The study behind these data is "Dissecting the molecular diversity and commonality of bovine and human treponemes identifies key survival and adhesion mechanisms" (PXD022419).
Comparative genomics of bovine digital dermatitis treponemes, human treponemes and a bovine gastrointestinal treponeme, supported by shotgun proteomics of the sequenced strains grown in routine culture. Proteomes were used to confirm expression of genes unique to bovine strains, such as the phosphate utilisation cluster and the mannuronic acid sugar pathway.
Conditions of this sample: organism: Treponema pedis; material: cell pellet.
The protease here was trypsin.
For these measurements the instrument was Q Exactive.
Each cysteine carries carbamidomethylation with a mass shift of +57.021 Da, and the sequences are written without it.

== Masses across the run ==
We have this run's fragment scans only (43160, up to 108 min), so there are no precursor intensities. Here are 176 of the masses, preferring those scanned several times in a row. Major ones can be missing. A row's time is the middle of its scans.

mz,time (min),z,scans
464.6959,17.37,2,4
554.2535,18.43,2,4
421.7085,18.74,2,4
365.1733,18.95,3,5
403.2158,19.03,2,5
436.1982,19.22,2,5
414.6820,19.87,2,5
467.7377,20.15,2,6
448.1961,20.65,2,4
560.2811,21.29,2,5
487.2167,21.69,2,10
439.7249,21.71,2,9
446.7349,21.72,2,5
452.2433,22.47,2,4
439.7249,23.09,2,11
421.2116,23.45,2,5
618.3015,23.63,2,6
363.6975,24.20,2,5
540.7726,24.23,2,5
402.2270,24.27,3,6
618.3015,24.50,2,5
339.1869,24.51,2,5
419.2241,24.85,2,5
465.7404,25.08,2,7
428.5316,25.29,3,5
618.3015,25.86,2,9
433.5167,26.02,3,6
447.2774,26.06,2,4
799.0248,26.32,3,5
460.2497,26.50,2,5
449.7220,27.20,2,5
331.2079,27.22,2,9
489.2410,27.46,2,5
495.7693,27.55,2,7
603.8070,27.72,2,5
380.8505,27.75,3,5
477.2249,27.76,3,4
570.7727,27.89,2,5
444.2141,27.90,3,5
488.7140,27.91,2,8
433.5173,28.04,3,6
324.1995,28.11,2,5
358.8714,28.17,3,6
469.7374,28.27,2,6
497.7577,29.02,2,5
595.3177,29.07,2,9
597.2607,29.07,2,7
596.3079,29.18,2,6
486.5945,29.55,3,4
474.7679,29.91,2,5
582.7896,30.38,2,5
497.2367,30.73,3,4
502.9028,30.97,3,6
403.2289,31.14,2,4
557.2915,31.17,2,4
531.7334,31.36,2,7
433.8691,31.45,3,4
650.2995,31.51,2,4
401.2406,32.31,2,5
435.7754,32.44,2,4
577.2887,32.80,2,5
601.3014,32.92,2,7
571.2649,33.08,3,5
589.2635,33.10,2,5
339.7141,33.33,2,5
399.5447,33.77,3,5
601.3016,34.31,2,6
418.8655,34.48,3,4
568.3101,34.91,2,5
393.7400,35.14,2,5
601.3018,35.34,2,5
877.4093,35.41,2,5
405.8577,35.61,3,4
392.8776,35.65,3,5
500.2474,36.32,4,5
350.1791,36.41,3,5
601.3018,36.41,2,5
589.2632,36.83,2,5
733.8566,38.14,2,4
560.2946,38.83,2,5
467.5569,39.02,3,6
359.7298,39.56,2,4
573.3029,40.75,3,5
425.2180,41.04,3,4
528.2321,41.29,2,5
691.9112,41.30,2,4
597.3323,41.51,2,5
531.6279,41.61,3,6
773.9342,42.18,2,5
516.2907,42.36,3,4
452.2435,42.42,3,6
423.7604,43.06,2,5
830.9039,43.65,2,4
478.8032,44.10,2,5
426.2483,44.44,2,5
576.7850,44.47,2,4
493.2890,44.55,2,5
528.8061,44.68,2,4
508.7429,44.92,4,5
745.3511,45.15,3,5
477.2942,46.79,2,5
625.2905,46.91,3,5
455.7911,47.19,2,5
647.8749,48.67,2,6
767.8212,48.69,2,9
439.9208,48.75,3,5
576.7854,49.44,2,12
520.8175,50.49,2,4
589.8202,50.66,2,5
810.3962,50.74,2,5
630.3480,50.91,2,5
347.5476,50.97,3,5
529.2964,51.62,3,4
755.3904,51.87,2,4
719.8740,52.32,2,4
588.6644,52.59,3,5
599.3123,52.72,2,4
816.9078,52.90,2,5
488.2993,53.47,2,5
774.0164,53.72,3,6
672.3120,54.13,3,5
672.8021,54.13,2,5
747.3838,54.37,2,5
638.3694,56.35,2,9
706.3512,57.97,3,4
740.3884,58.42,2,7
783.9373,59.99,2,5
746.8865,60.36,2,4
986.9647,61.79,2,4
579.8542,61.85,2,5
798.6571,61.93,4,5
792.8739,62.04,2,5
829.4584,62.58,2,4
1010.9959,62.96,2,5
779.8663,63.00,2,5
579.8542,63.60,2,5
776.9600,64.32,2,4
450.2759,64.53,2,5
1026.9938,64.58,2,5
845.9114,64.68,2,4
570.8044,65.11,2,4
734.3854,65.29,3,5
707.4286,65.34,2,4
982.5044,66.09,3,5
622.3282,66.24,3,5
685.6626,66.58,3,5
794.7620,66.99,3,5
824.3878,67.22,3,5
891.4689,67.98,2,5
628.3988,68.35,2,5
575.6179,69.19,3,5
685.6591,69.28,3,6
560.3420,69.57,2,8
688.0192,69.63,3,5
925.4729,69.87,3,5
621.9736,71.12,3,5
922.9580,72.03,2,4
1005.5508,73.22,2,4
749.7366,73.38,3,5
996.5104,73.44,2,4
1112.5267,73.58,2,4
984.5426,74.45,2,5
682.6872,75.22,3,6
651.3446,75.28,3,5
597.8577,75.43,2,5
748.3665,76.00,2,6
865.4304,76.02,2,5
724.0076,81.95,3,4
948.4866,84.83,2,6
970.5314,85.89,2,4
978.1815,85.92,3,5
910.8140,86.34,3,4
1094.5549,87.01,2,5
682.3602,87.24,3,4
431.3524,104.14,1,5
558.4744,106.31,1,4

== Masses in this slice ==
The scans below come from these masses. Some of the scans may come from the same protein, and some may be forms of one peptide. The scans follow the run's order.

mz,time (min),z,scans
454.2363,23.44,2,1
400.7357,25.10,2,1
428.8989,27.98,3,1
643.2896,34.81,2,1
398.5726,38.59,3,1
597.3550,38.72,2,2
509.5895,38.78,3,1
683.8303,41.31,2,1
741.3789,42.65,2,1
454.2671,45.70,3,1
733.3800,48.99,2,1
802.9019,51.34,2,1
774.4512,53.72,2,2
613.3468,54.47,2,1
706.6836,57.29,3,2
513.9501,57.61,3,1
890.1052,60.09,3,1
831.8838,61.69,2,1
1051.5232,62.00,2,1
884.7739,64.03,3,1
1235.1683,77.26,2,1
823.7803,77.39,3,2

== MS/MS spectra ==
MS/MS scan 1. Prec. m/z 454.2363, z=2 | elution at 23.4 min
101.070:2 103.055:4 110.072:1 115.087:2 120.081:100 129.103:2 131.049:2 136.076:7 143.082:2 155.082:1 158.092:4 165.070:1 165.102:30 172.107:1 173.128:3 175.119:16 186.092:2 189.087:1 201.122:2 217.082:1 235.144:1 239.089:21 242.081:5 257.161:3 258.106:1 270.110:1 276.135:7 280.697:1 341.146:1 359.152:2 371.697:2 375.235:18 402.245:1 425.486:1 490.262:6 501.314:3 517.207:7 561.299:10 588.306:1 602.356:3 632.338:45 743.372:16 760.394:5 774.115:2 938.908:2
Ions assigned: 175.119: y1+ +R; 375.235: y3+ +TV; 490.262: y4+ +D; 561.299: y5+ +A; 632.338: y6+ +A; 760.394: y7+ +Q; 276.135: b2+ +FQ; 158.092: y1-NH3+; 257.161: y2-NH3+; 743.372: y7-NH3+; 371.697: y7-H2O++; 115.087: internal AA-CO; 143.082: internal AA; 173.128: internal TV-CO; 189.087: internal DT-CO; 201.122: internal TV; 217.082: internal DT; 258.106: internal AAD; 101.070: immonium Q; 120.081: immonium F
Proposed sequence: FQAADTVR, very high
Source protein: DUF2764 family protein (TPE_1504, S6A8K7, Treponema pedis)

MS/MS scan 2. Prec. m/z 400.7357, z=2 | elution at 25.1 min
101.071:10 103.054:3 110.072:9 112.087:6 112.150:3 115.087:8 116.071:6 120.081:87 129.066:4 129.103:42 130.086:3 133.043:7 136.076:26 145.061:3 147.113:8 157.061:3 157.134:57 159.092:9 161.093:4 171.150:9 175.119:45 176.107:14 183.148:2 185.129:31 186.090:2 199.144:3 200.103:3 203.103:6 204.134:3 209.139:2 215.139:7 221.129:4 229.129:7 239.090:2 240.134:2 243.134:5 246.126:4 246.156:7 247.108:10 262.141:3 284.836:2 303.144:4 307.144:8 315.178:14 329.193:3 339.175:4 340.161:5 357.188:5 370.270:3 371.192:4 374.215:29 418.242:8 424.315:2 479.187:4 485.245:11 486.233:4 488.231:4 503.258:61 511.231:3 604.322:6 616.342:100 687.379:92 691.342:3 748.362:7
Ions assigned: 175.119: y1+ +R; 246.156: y2+ +A; 374.215: y3+ +Q; 503.258: y4+ +E; 616.342: y5+ +L; 687.379: y6+ +A; 185.129: b2+ +LA; 229.129: y2-NH3+; 357.188: y3-NH3+; 485.245: y4-H2O+; 486.233: y4-NH3+; 157.134: a2+; 200.103: internal QA; 215.139: internal LE-CO; 243.134: internal LE; 371.192: internal LEQ; 101.071: immonium Q; 112.087: immonium R-NH3
Proposed sequence: LALEQAR, very high
Source protein: DUF2764 family protein (TPE_1504, S6A8K7, Treponema pedis)

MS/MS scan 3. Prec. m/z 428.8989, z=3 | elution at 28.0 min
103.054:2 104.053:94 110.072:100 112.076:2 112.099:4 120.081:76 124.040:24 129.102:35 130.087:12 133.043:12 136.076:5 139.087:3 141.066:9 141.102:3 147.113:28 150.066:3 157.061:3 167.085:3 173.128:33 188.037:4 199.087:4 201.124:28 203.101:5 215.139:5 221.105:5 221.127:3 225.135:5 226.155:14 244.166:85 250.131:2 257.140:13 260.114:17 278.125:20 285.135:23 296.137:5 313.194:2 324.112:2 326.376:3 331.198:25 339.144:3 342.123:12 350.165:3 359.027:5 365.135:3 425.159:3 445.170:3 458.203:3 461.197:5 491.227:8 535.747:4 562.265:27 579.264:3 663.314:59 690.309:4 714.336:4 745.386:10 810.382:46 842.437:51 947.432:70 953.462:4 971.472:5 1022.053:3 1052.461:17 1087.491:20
Ions assigned: 147.113: y1+ +K; 203.101: y3++ +EE; 745.386: y6+ +PRS; 842.437: y7+ +P; 971.472: y8+ +E; 201.124: b2+ +LS; 129.102: y1-H2O+; 130.087: y1-NH3+; 953.462: y8-H2O+; 173.128: a2+
Proposed sequence: LSLEPPRSEEK, high
Source protein: DUF2764 family protein (TPE_1504, S6A8K7, Treponema pedis)
Probable second peptide in the scan: M(ox)GMHFTACSPK, 3+, precursor 428.19. Ions: 244.166: y2+; 331.198: y3+; 491.227: y4+; 562.265: y5+; 663.314: y6+; 810.382: y7+

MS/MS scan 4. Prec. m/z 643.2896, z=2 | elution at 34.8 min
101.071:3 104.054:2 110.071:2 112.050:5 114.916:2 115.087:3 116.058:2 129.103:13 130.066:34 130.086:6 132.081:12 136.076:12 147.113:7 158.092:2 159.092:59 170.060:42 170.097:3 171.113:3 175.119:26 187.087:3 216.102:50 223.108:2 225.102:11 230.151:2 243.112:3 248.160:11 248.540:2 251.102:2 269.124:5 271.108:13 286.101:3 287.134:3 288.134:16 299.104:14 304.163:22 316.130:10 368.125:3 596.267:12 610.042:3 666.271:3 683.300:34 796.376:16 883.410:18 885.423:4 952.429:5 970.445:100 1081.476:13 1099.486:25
Ions assigned: 175.119: y1+ +R; 304.163: y2+ +E; 596.267: y4+ +YE; 683.300: y5+ +S; 796.376: y6+ +I; 883.410: y7+ +S; 970.445: y8+ +S; 1099.486: y9+ +E; 316.130: b2+ +WE; 158.092: y1-NH3+; 287.134: y2-NH3+; 666.271: y5-NH3+; 952.429: y8-H2O+; 1081.476: y9-H2O+; 288.134: a2+; 223.108: internal SY-CO; 251.102: internal SY; 136.076: immonium Y; 159.092: immonium W
Proposed sequence: WESSISYEER, very high
Source protein: DUF2764 family protein (TPE_1504, S6A8K7, Treponema pedis)

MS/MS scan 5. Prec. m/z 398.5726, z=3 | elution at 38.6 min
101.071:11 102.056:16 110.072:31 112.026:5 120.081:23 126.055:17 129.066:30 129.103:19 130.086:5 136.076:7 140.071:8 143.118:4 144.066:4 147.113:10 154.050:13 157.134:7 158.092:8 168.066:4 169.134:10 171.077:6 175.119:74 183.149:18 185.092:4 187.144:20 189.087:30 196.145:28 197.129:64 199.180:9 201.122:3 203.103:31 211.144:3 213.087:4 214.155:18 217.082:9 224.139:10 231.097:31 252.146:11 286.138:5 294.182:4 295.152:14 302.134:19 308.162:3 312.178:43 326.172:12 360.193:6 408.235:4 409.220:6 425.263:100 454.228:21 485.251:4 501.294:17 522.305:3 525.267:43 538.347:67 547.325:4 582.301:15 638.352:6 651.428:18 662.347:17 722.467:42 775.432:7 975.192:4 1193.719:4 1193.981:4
Ions assigned: 175.119: y1+ +R; 312.178: y2+ +H; 425.263: y3+ +L; 538.347: y4+ +I; 651.428: y5+ +L; 722.467: y6+ +A; 158.092: y1-NH3+; 295.152: y2-NH3+; 408.235: y3-NH3+; 224.139: b2-H2O+; 326.172: b3-NH3+; 454.228: b4-H2O+; 525.267: b5-H2O+; 638.352: b6-H2O+; 501.294: b9-H2O++; 101.071: a1+; 214.155: a2+; 203.103: internal TE-CO; 213.087: internal TE-H2O; 231.097: internal TE; 302.134: internal TEA; 102.056: immonium E; 110.072: immonium H
Proposed sequence: QITEALILHR, very high
Source protein: Peptide ABC transporter ATPase (TPE_2089, S6A1C2, Treponema pedis)

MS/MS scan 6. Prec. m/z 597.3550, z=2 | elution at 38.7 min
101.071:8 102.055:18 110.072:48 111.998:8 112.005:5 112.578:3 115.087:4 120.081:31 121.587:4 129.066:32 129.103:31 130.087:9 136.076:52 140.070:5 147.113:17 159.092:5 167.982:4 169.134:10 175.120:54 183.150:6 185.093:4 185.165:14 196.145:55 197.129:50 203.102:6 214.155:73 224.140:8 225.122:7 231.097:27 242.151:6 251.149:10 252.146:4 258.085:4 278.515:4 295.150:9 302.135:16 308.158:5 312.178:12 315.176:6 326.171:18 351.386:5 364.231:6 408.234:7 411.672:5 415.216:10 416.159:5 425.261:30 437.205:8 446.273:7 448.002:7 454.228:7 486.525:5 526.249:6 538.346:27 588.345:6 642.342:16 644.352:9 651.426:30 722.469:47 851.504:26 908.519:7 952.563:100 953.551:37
Same neutral mass as scan 5, at another charge and at about the same time. The peaks in common include that scan's y1+, y2+, y3+, y4+, y5+ and y6+.
Ions assigned: 175.120: y1+ +R; 312.178: y2+ +H; 425.261: y3+ +L; 538.346: y4+ +I; 651.426: y5+ +L; 722.469: y6+ +A; 851.504: y7+ +E; 952.563: y8+ +T; 242.151: b2+ +QI; 295.150: y2-NH3+; 408.234: y3-NH3+; 224.140: b2-H2O+; 225.122: b2-NH3+; 326.171: b3-NH3+; 454.228: b4-H2O+; 526.249: b5-NH3+; 101.071: a1+; 214.155: a2+; 588.345: prec-H2O++; 203.102: internal TE-CO; 231.097: internal TE; 251.149: internal LH; 302.135: internal TEA; 102.055: immonium E; 110.072: immonium H
Proposed sequence: QITEALILHR, very high
Source protein: Peptide ABC transporter ATPase (TPE_2089, S6A1C2, Treponema pedis)

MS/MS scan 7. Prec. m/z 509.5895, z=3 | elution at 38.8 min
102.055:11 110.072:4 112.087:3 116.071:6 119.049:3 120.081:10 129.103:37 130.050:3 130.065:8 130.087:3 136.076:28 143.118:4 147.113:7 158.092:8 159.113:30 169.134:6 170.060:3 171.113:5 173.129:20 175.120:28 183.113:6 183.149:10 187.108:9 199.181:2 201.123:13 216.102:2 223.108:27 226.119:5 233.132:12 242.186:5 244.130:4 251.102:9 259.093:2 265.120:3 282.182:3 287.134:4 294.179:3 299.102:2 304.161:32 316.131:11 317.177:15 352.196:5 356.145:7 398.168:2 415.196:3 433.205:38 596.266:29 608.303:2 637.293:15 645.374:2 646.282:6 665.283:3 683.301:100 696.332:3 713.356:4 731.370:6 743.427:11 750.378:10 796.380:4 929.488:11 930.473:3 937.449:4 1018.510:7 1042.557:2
Compared with scan 4, the neutral mass is about 241.18 Da heavier. The peaks in common include scan 4's y1+, y2+, y4+, y5+ and y6+.
Ions assigned: 175.120: y1+ +R; 304.161: y2+ +E; 433.205: y3+ +E; 596.266: y4+ +Y; 683.301: y5+ +S; 796.380: y6+ +I; 242.186: b2+ +LK; 731.370: b6+; 158.092: y1-NH3+; 287.134: y2-NH3+; 415.196: y3-H2O+; 665.283: y5-H2O+; 713.356: b6-H2O+; 173.129: internal SI-CO; 183.113: internal SI-H2O; 201.123: internal SI; 223.108: internal SY-CO; 251.102: internal SY; 259.093: internal EE; 316.131: internal WE; 102.055: immonium E; 112.087: immonium R-NH3; 136.076: immonium Y
Proposed sequence: LKWESSISYEER, very high
Source protein: DUF2764 family protein (TPE_1504, S6A8K7, Treponema pedis)

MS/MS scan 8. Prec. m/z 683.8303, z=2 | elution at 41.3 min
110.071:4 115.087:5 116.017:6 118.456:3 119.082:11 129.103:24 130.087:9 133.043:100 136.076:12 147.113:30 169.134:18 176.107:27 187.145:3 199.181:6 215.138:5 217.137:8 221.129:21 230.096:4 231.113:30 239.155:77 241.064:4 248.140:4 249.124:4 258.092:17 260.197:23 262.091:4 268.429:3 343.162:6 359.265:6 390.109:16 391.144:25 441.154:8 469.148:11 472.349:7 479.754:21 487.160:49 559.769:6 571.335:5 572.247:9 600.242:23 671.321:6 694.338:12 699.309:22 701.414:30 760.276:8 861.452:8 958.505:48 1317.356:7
Ions assigned: 147.113: y1+ +K; 260.197: y2+ +L; 359.265: y3+ +V; 472.349: y4+ +I; 701.414: y7+ +GGD; 861.452: y8+ +C; 958.505: y9+ +P; 479.754: y9++; 559.769: y10++ +C; 249.124: b2+ +FT; 129.103: y1-H2O+; 130.087: y1-NH3+; 231.113: b2-H2O+; 391.144: b3-H2O+; 221.129: a2+; 343.162: internal GGDI; 390.109: internal CGGD; 487.160: internal PCGGD; 600.242: internal PCGGDI; 133.043: immonium C(cam)
Proposed sequence: FTCPCGGDIVLK, very high
Source protein: Uncharacterized protein (TPE_1986, S5ZVW5, Treponema pedis)

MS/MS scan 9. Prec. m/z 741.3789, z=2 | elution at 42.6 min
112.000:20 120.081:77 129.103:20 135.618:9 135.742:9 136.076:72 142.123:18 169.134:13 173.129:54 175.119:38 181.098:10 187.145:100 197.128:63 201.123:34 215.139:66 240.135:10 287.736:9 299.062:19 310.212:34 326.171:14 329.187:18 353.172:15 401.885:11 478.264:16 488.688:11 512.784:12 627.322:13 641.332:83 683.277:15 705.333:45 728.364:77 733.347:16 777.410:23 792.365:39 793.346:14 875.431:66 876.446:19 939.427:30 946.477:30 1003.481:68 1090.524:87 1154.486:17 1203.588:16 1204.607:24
Ions assigned: 175.119: y1+ +R; 705.333: y6+; 792.365: y7+ +S; 939.427: y8+ +F; 215.139: b2+ +LT; 777.410: b8+; 641.332: y6-CH4SO+; 728.364: y7-CH4SO+; 875.431: y8-CH4SO+; 946.477: y9-CH4SO+; 1090.524: y11-CH4SO+; 197.128: b2-H2O+; 310.212: b3-H2O+; 1003.481: b10-H2O+; 187.145: a2+; 173.129: internal LS-CO; 201.123: internal LS; 120.081: immonium F
Proposed sequence: LTLSGAFSPM(ox)QSAR, high
Source protein: DUF2764 family protein (TPE_1504, S6A8K7, Treponema pedis)

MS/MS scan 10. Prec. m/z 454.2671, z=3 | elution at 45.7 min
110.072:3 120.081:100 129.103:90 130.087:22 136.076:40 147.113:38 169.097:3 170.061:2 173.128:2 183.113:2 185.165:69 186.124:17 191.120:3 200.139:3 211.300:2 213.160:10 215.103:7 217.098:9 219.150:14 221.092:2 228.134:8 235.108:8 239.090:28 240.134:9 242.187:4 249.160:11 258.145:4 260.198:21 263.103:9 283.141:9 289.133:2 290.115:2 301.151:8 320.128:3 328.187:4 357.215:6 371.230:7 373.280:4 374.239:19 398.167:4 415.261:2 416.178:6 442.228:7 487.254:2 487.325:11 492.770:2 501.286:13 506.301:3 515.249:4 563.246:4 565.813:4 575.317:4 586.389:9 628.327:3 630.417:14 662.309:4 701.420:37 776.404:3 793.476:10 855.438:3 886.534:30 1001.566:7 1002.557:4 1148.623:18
Ions assigned: 147.113: y1+ +K; 260.198: y2+ +L; 374.239: y3+ +N; 487.325: y4+ +I; 586.389: y5+ +V; 701.420: y6+ +D; 415.261: y7++ +K; 886.534: y8+ +G; 1001.566: y9+ +D; 501.286: y9++; 1148.623: y10+ +F; 213.160: b2+ +IV; 129.103: y1-H2O+; 130.087: y1-NH3+; 242.187: y2-H2O+; 357.215: y3-NH3+; 492.770: y9-NH3++; 565.813: y10-H2O++; 185.165: a2+; 186.124: internal GK; 200.139: internal IN-CO; 215.103: internal DV; 228.134: internal IN; 235.108: internal FD-CO; 263.103: internal FD; 301.151: internal DGK; 328.187: internal DVI; 416.178: internal DGKD; 442.228: internal DVIN; 120.081: immonium F
Proposed sequence: IVFDGKDVINLK, very high
Source protein: Peptide ABC transporter ATPase (TPE_2089, S6A1C2, Treponema pedis)

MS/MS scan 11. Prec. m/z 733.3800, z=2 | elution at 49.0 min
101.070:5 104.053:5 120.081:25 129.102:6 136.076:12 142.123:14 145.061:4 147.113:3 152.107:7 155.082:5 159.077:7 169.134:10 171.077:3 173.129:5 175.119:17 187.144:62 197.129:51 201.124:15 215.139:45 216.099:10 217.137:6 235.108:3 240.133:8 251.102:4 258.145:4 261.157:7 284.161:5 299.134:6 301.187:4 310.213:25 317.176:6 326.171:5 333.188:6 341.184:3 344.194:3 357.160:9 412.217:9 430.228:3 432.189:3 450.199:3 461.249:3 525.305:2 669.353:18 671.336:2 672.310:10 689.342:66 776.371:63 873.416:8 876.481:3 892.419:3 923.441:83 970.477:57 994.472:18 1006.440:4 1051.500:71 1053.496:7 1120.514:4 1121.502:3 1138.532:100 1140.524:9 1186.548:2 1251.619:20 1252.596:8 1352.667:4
Against scan 9, the neutral mass is about 16.00 Da lighter. Shared peaks include scan 9's b2+ and y1+. Shifted by that mass: scan 9's y6+ to 689.342, y7+ to 776.371, y8+ to 923.441.
Ions assigned: 175.119: y1+ +R; 333.188: y3+ +SA; 461.249: y4+ +Q; 689.342: y6+ +PM; 776.371: y7+ +S; 923.441: y8+ +F; 994.472: y9+ +A; 1051.500: y10+ +G; 1138.532: y11+ +S; 1251.619: y12+ +L; 1352.667: y13+ +T; 215.139: b2+ +LT; 671.336: y6-H2O+; 672.310: y6-NH3+; 1120.514: y11-H2O+; 1121.502: y11-NH3+; 197.129: b2-H2O+; 310.213: b3-H2O+; 525.305: b6-H2O+; 187.144: a2+; 145.061: internal SG; 159.077: internal SA; 173.129: internal LS-CO; 201.124: internal LS; 216.099: internal QS; 235.108: internal FS; 240.133: internal LSG-H2O; 258.145: internal LSG; 357.160: internal PMQ; 101.070: immonium Q; 104.053: immonium M; 120.081: immonium F
Proposed sequence: LTLSGAFSPMQSAR, very high
Source protein: DUF2764 family protein (TPE_1504, S6A8K7, Treponema pedis)

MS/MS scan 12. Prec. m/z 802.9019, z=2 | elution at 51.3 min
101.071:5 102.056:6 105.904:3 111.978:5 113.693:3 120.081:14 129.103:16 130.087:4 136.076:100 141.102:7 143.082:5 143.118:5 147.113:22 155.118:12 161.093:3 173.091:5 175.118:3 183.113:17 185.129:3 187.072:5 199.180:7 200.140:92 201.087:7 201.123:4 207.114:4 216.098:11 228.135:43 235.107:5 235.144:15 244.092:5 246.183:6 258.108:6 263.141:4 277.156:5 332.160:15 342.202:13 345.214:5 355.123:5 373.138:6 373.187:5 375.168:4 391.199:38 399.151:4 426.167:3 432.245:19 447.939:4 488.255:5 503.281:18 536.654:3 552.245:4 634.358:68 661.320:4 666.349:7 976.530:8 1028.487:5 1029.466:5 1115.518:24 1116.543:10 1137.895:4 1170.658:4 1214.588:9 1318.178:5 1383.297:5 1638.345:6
Ions assigned: 147.113: y1+ +K; 246.183: y2+ +V; 432.245: y4+ +GE; 503.281: y5+ +A; 666.349: y6+ +Y; 1028.487: y9+ +FNT; 1115.518: y10+ +S; 1214.588: y11+ +V; 228.135: b2+ +NL; 391.199: b3+ +Y; 129.103: y1-H2O+; 130.087: y1-NH3+; 373.187: b3-H2O+; 200.140: a2+; 187.072: internal GE; 207.114: internal SF-CO; 216.098: internal NT; 235.107: internal SF; 235.144: internal YV-CO; 258.108: internal AGE; 263.141: internal YV; 277.156: internal LY; 102.056: immonium E; 120.081: immonium F; 136.076: immonium Y
Proposed sequence: NLYVSFNTYAGEVK, very high
Source protein: Peptide ABC transporter ATPase (TPE_2089, S6A1C2, Treponema pedis)

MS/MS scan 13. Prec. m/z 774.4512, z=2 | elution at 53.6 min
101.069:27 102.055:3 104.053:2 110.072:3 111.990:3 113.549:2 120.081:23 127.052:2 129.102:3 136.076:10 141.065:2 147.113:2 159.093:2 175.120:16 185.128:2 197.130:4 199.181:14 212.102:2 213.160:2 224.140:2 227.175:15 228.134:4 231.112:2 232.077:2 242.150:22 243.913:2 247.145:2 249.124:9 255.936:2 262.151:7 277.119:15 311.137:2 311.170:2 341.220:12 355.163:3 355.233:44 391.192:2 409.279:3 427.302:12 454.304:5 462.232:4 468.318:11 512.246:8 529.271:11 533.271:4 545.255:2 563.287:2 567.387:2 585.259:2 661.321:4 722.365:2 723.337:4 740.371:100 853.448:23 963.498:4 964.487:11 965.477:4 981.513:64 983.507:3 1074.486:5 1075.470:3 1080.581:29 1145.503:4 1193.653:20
Ions assigned: 175.120: y1+ +R; 529.271: y4+ +PQE; 740.371: y6+ +PN; 853.448: y7+ +I; 981.513: y8+ +Q; 1080.581: y9+ +V; 1193.653: y10+ +L; 227.175: b2+ +LL; 355.233: b3+ +Q; 468.318: b4+ +L; 567.387: b5+ +V; 512.246: y4-NH3+; 722.365: y6-H2O+; 723.337: y6-NH3+; 963.498: y8-H2O+; 964.487: y8-NH3+; 199.181: a2+; 212.102: internal PN; 213.160: internal LV; 228.134: internal VQ; 242.150: internal LQ; 341.220: internal QLV; 355.163: internal PQE; 454.304: internal LQLV; 102.055: immonium E
Proposed sequence: LLQLVQIPNPQER, very high
Source protein: Peptide ABC transporter ATPase (TPE_2089, S6A1C2, Treponema pedis)

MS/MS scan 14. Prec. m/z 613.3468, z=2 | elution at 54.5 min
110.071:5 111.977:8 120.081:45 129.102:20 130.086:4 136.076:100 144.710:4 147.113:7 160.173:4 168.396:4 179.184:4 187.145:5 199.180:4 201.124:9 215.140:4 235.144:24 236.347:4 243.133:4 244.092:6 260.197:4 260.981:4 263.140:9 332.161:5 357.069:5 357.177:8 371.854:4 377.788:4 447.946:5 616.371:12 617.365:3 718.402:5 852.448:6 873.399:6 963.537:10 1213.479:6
Ions assigned: 147.113: y1+ +K; 260.197: y2+ +L; 616.371: y6+; 963.537: y9+ +SFI; 263.140: b2+ +VY; 129.102: y1-H2O+; 130.086: y1-NH3+; 332.161: b3-H2O+; 235.144: a2+; 215.140: internal EI-CO; 243.133: internal EI; 244.092: internal GGE; 357.177: internal IGGE; 120.081: immonium F; 136.076: immonium Y
Proposed sequence: VYSFIGGEILK, moderate
Source protein: ATP-dependent DNA helicase RecG (recG, S5ZT76, Treponema pedis), if the peptide is right

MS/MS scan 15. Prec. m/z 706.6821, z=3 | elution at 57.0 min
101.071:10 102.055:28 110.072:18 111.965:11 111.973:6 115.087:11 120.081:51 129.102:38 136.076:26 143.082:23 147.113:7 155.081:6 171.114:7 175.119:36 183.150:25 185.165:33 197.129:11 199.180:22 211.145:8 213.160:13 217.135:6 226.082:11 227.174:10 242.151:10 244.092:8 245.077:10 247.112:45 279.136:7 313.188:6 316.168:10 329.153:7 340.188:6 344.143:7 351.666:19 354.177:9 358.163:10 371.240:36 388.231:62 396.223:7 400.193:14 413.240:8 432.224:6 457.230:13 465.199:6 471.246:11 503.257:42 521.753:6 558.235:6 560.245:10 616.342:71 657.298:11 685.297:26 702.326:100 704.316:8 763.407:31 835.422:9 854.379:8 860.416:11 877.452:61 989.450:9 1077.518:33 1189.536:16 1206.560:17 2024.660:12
Ions assigned: 175.119: y1+ +R; 388.231: y3+ +NV; 503.257: y4+ +D; 616.342: y5+ +L; 763.407: y6+ +F; 877.452: y7+ +N; 1077.518: y9+ +AE; 1206.560: y10+ +E; 143.082: b2+ +AA; 242.151: b3+ +V; 313.188: b4+ +A; 702.326: b7+ +M(ox)QN; 860.416: y7-NH3+; 1189.536: y10-NH3+; 396.223: b5-CH4SO+; 685.297: b7-NH3+; 115.087: a2+; 171.114: internal AV; 183.150: internal PL-CO; 211.145: internal PL; 226.082: internal EN-H2O; 244.092: internal EN; 340.188: internal PLE; 101.071: immonium Q; 102.055: immonium E; 120.081: immonium F
Proposed sequence: AAVAM(ox)QNPLEAENFLDNVR, very high
Source protein: DUF2764 family protein (TPE_1504, S6A8K7, Treponema pedis)

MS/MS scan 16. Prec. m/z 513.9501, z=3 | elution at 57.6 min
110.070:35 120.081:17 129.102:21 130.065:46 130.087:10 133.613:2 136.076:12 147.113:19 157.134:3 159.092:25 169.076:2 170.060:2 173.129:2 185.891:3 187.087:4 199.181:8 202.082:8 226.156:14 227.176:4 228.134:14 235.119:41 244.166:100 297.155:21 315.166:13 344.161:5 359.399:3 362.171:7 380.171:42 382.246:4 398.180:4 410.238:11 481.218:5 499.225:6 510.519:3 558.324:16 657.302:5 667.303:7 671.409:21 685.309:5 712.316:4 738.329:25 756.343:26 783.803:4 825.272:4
Ions assigned: 147.113: y1+ +K; 244.166: y2+ +P; 558.324: y5+ +NSI; 671.409: y6+ +L; 235.119: b2+ +HP; 398.180: b3+ +Y; 499.225: b4+ +T; 685.309: b5+ +W; 756.343: b6+ +A; 129.102: y1-H2O+; 130.087: y1-NH3+; 226.156: y2-H2O+; 380.171: b3-H2O+; 481.218: b4-H2O+; 667.303: b5-H2O+; 738.329: b6-H2O+; 199.181: internal LL-CO; 202.082: internal NS; 227.176: internal LL; 228.134: internal LN; 297.155: internal LNS-H2O; 315.166: internal LNS; 344.161: internal PYT-H2O; 362.171: internal PYT; 110.070: immonium H; 136.076: immonium Y; 159.092: immonium W
Proposed sequence: HPYTWALLNSIPK, very high
Source protein: Peptide ABC transporter ATPase (TPE_2089, S6A1C2, Treponema pedis)

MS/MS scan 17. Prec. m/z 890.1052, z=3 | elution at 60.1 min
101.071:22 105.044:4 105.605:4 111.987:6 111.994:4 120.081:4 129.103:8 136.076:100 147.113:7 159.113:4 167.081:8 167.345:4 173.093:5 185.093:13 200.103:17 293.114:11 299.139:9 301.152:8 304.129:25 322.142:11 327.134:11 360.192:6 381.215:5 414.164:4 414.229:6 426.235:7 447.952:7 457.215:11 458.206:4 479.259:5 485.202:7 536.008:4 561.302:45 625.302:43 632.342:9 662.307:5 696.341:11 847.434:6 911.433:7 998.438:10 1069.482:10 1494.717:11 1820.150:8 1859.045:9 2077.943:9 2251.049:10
Ions assigned: 147.113: y1+ +K; 381.215: y3+ +SF; 625.302: y5+ +PM(ox); 696.341: y6+ +A; 911.433: y8+ +SQ; 1069.482: y10+ +AS; 1494.717: y14+; 322.142: b3+ +ASY; 485.202: b4+ +Y; 129.103: y1-H2O+; 561.302: y5-CH4SO+; 632.342: y6-CH4SO+; 847.434: y8-CH4SO+; 304.129: b3-H2O+; 167.081: internal PS-H2O; 173.093: internal TA; 185.093: internal PS; 200.103: internal AQ; 299.139: internal YY-CO; 301.152: internal TAQ; 327.134: internal YY; 414.164: internal SYY; 426.235: internal QLPS; 101.071: immonium Q; 120.081: immonium F; 136.076: immonium Y
Proposed sequence: ASYYYLTAQLPSIQASSQAPM(ox)SFK, high
Source protein: DUF2764 family protein (TPE_1504, S6A8K7, Treponema pedis)

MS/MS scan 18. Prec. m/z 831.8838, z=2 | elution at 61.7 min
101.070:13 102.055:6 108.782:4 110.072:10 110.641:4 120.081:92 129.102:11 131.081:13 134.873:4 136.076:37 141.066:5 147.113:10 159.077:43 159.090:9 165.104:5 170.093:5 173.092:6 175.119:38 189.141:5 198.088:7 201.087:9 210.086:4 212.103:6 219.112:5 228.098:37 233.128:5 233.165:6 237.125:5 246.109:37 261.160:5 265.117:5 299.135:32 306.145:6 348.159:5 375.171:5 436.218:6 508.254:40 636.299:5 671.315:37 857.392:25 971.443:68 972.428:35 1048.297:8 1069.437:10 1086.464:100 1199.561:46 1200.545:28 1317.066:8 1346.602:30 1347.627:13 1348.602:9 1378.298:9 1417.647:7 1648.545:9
Ions assigned: 175.119: y1+ +R; 508.254: y4+ +GFE; 671.315: y5+ +Y; 857.392: y6+ +W; 971.443: y7+ +N; 1086.464: y8+ +D; 1199.561: y9+ +L; 1346.602: y10+ +F; 1417.647: y11+ +A; 159.077: b2+ +TG; 246.109: b3+ +S; 1069.437: y8-NH3+; 141.066: b2-H2O+; 228.098: b3-H2O+; 299.135: b4-H2O+; 131.081: a2+; 219.112: internal AF; 233.165: internal FL-CO; 261.160: internal FL; 306.145: internal SAF; 102.055: immonium E; 120.081: immonium F; 136.076: immonium Y; 159.090: immonium W
Proposed sequence: TGSAFLDNWYGFER, very high
Source protein: DUF2764 family protein (TPE_1504, S6A8K7, Treponema pedis)

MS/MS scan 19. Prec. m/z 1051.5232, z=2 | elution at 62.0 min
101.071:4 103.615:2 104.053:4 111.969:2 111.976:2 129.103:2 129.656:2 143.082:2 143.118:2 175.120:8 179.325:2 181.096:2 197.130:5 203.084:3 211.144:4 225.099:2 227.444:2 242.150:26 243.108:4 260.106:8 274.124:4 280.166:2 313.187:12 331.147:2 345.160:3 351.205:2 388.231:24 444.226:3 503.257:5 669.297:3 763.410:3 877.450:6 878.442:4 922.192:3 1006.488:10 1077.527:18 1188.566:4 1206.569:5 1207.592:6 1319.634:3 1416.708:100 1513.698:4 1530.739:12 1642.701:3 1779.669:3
Against scan 15, the neutral mass is about 15.99 Da lighter. Recurring here: scan 15's b4+, y1+, y3+, y4+, y6+, y7+, y9+ and y10+.
Ions assigned: 175.120: y1+ +R; 388.231: y3+ +NV; 503.257: y4+ +D; 763.410: y6+ +FL; 877.450: y7+ +N; 1006.488: y8+ +E; 1077.527: y9+ +A; 1206.569: y10+ +E; 1319.634: y11+ +L; 1416.708: y12+ +P; 1530.739: y13+ +N; 143.082: b2+ +AA; 242.150: b3+ +V; 313.187: b4+ +A; 444.226: b5+ +M; 1188.566: y10-H2O+; 1513.698: y13-NH3+; 669.297: b7-NH3+; 878.442: b9-H2O+; 1207.592: b12-H2O+; 203.084: internal AM; 211.144: internal PL; 243.108: internal QN; 260.106: internal MQ; 101.071: immonium Q; 104.053: immonium M
Proposed sequence: AAVAMQNPLEAENFLDNVR, very high
Source protein: DUF2764 family protein (TPE_1504, S6A8K7, Treponema pedis)

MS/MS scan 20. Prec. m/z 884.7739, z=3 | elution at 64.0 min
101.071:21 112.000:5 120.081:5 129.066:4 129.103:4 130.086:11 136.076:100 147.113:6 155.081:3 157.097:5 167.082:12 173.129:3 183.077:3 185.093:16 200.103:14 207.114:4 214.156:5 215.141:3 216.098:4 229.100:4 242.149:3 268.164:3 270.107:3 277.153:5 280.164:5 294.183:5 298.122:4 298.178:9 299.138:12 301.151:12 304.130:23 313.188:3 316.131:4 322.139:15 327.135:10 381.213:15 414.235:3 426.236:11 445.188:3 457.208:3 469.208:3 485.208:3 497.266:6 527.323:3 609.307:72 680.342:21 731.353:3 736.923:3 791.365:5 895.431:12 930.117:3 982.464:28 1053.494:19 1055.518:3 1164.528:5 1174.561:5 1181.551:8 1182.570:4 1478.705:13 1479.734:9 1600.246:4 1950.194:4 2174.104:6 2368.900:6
Relative to scan 17, this peptide measures about 15.99 Da lighter. The peaks in common include that scan's b3+, b4+, y1+ and y3+. Shifted by that mass: that scan's y5+ to 609.307, y6+ to 680.342, y8+ to 895.431, y10+ to 1053.494, y14+ to 1478.705.
Ions assigned: 147.113: y1+ +K; 294.183: y2+ +F; 381.213: y3+ +S; 609.307: y5+ +PM; 680.342: y6+ +A; 895.431: y8+ +SQ; 982.464: y9+ +S; 1053.494: y10+ +A; 1181.551: y11+ +Q; 1478.705: y14+ +PSI; 322.139: b3+ +ASY; 485.208: b4+ +Y; 1174.561: b10+; 129.103: y1-H2O+; 130.086: y1-NH3+; 277.153: y2-NH3+; 791.365: y7-NH3+; 1164.528: y11-NH3+; 731.353: y14-NH3++; 304.130: b3-H2O+; 457.208: a4+; 157.097: internal PS-CO; 167.082: internal PS-H2O; 185.093: internal PS; 200.103: internal AQ; 214.156: internal QL-CO; 216.098: internal SQ; 229.100: internal PM; 242.149: internal QL; 280.164: internal LPS-H2O; 298.122: internal PMS-H2O; 298.178: internal LPS; 299.138: internal YY-CO; 301.151: internal TAQ; 313.188: internal AQL; 316.131: internal PMS; 327.135: internal YY; 414.235: internal LTAQ; 426.236: internal QLPS; 101.071: immonium Q; 120.081: immonium F; 136.076: immonium Y
Proposed sequence: ASYYYLTAQLPSIQASSQAPMSFK, very high
Source protein: DUF2764 family protein (TPE_1504, S6A8K7, Treponema pedis)

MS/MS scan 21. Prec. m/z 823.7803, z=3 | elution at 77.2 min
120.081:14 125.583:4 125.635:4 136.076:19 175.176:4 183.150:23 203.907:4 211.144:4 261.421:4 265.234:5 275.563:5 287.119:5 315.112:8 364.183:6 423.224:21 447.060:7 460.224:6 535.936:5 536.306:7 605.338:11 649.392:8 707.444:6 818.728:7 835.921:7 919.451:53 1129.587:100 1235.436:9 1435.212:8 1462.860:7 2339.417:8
Ions assigned: 605.338: y5+; 919.451: y8+ +PGC; 460.224: y8++; 1129.587: y10+ +PL; 364.183: b3+ +LYS; 183.150: internal LP-CO; 211.144: internal LP; 315.112: internal PGC; 423.224: internal PPDL; 536.306: internal PPDLL; 649.392: internal PPDLLL; 120.081: immonium F; 136.076: immonium Y
Proposed sequence: LYSLGGTPPDLLLPLPGCPFVSR, low
Source protein: Peptide ABC transporter ATPase (TPE_2089, S6A1C2, Treponema pedis), if the peptide is right

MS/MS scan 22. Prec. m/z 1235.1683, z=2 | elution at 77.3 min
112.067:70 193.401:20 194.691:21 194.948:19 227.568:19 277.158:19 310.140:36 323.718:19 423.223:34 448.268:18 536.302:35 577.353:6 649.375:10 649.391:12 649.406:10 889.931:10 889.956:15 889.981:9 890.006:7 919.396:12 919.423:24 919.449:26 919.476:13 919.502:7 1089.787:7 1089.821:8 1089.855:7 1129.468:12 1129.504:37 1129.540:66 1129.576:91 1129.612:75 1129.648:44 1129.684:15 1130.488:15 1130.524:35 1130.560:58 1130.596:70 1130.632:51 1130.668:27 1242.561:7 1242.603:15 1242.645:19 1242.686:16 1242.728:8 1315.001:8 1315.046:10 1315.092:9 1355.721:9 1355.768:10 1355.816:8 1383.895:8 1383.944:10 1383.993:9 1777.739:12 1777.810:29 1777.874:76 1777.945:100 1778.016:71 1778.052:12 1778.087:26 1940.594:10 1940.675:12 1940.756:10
Ions assigned: 919.449: y8+; 1129.576: y10+ +PL; 1242.686: y11+ +L; 1355.768: y12+ +L; 1777.945: y16+; 277.158: b2+ +LY
Proposed sequence: LYSLGGTPPDLLLPLPGCPFVSR, high
Source protein: Peptide ABC transporter ATPase (TPE_2089, S6A1C2, Treponema pedis)

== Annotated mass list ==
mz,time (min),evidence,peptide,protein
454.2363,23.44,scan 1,FQAADTVR,DUF2764 family protein (S6A8K7)
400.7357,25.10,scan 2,LALEQAR,DUF2764 family protein (S6A8K7)
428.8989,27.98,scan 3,LSLEPPRSEEK,DUF2764 family protein (S6A8K7)
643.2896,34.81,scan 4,WESSISYEER,DUF2764 family protein (S6A8K7)
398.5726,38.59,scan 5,QITEALILHR,Peptide ABC transporter ATPase (S6A1C2)
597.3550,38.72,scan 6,QITEALILHR,Peptide ABC transporter ATPase (S6A1C2)
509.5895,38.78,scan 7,LKWESSISYEER,DUF2764 family protein (S6A8K7)
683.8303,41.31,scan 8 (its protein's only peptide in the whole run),FTCPCGGDIVLK,Uncharacterized protein (S5ZVW5) (rests on one peptide)
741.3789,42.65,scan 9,LTLSGAFSPM(ox)QSAR,DUF2764 family protein (S6A8K7)
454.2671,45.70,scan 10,IVFDGKDVINLK,Peptide ABC transporter ATPase (S6A1C2)
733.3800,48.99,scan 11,LTLSGAFSPMQSAR,DUF2764 family protein (S6A8K7)
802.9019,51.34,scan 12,NLYVSFNTYAGEVK,Peptide ABC transporter ATPase (S6A1C2)
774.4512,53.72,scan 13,LLQLVQIPNPQER,Peptide ABC transporter ATPase (S6A1C2)
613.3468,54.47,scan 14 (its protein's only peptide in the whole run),VYSFIGGEILK (uncertain),"recG, if the peptide is right (rests on one peptide)"
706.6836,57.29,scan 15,AAVAM(ox)QNPLEAENFLDNVR,DUF2764 family protein (S6A8K7)
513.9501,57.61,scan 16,HPYTWALLNSIPK,Peptide ABC transporter ATPase (S6A1C2)
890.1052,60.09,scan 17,ASYYYLTAQLPSIQASSQAPM(ox)SFK,DUF2764 family protein (S6A8K7)
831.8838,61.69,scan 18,TGSAFLDNWYGFER,DUF2764 family protein (S6A8K7)
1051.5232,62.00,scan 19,AAVAMQNPLEAENFLDNVR,DUF2764 family protein (S6A8K7)
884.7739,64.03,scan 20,ASYYYLTAQLPSIQASSQAPMSFK,DUF2764 family protein (S6A8K7)
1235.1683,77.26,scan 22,LYSLGGTPPDLLLPLPGCPFVSR,Peptide ABC transporter ATPase (S6A1C2)
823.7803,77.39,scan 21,LYSLGGTPPDLLLPLPGCPFVSR (uncertain),"Peptide ABC transporter ATPase (S6A1C2), if the peptide is right"

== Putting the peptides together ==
- Scans 1, 2, 3, 4, 7, 9, 11, 15, 17, 18, 19 and 20: 9 peptides of DUF2764 family protein (TPE_1504, S6A8K7, Treponema pedis). These scans cover residues 2-25, 46-70, 74-80 and 84-136 of its 184 residues.
- Scans 5, 6, 10, 12, 13, 16 and 22: 6 peptides of Peptide ABC transporter ATPase (TPE_2089, S6A1C2, Treponema pedis). These scans cover residues 12-25, 74-85, 117-126, 140-152, 253-265 and 273-295 of its 343 residues. Scan 21 may belong here too.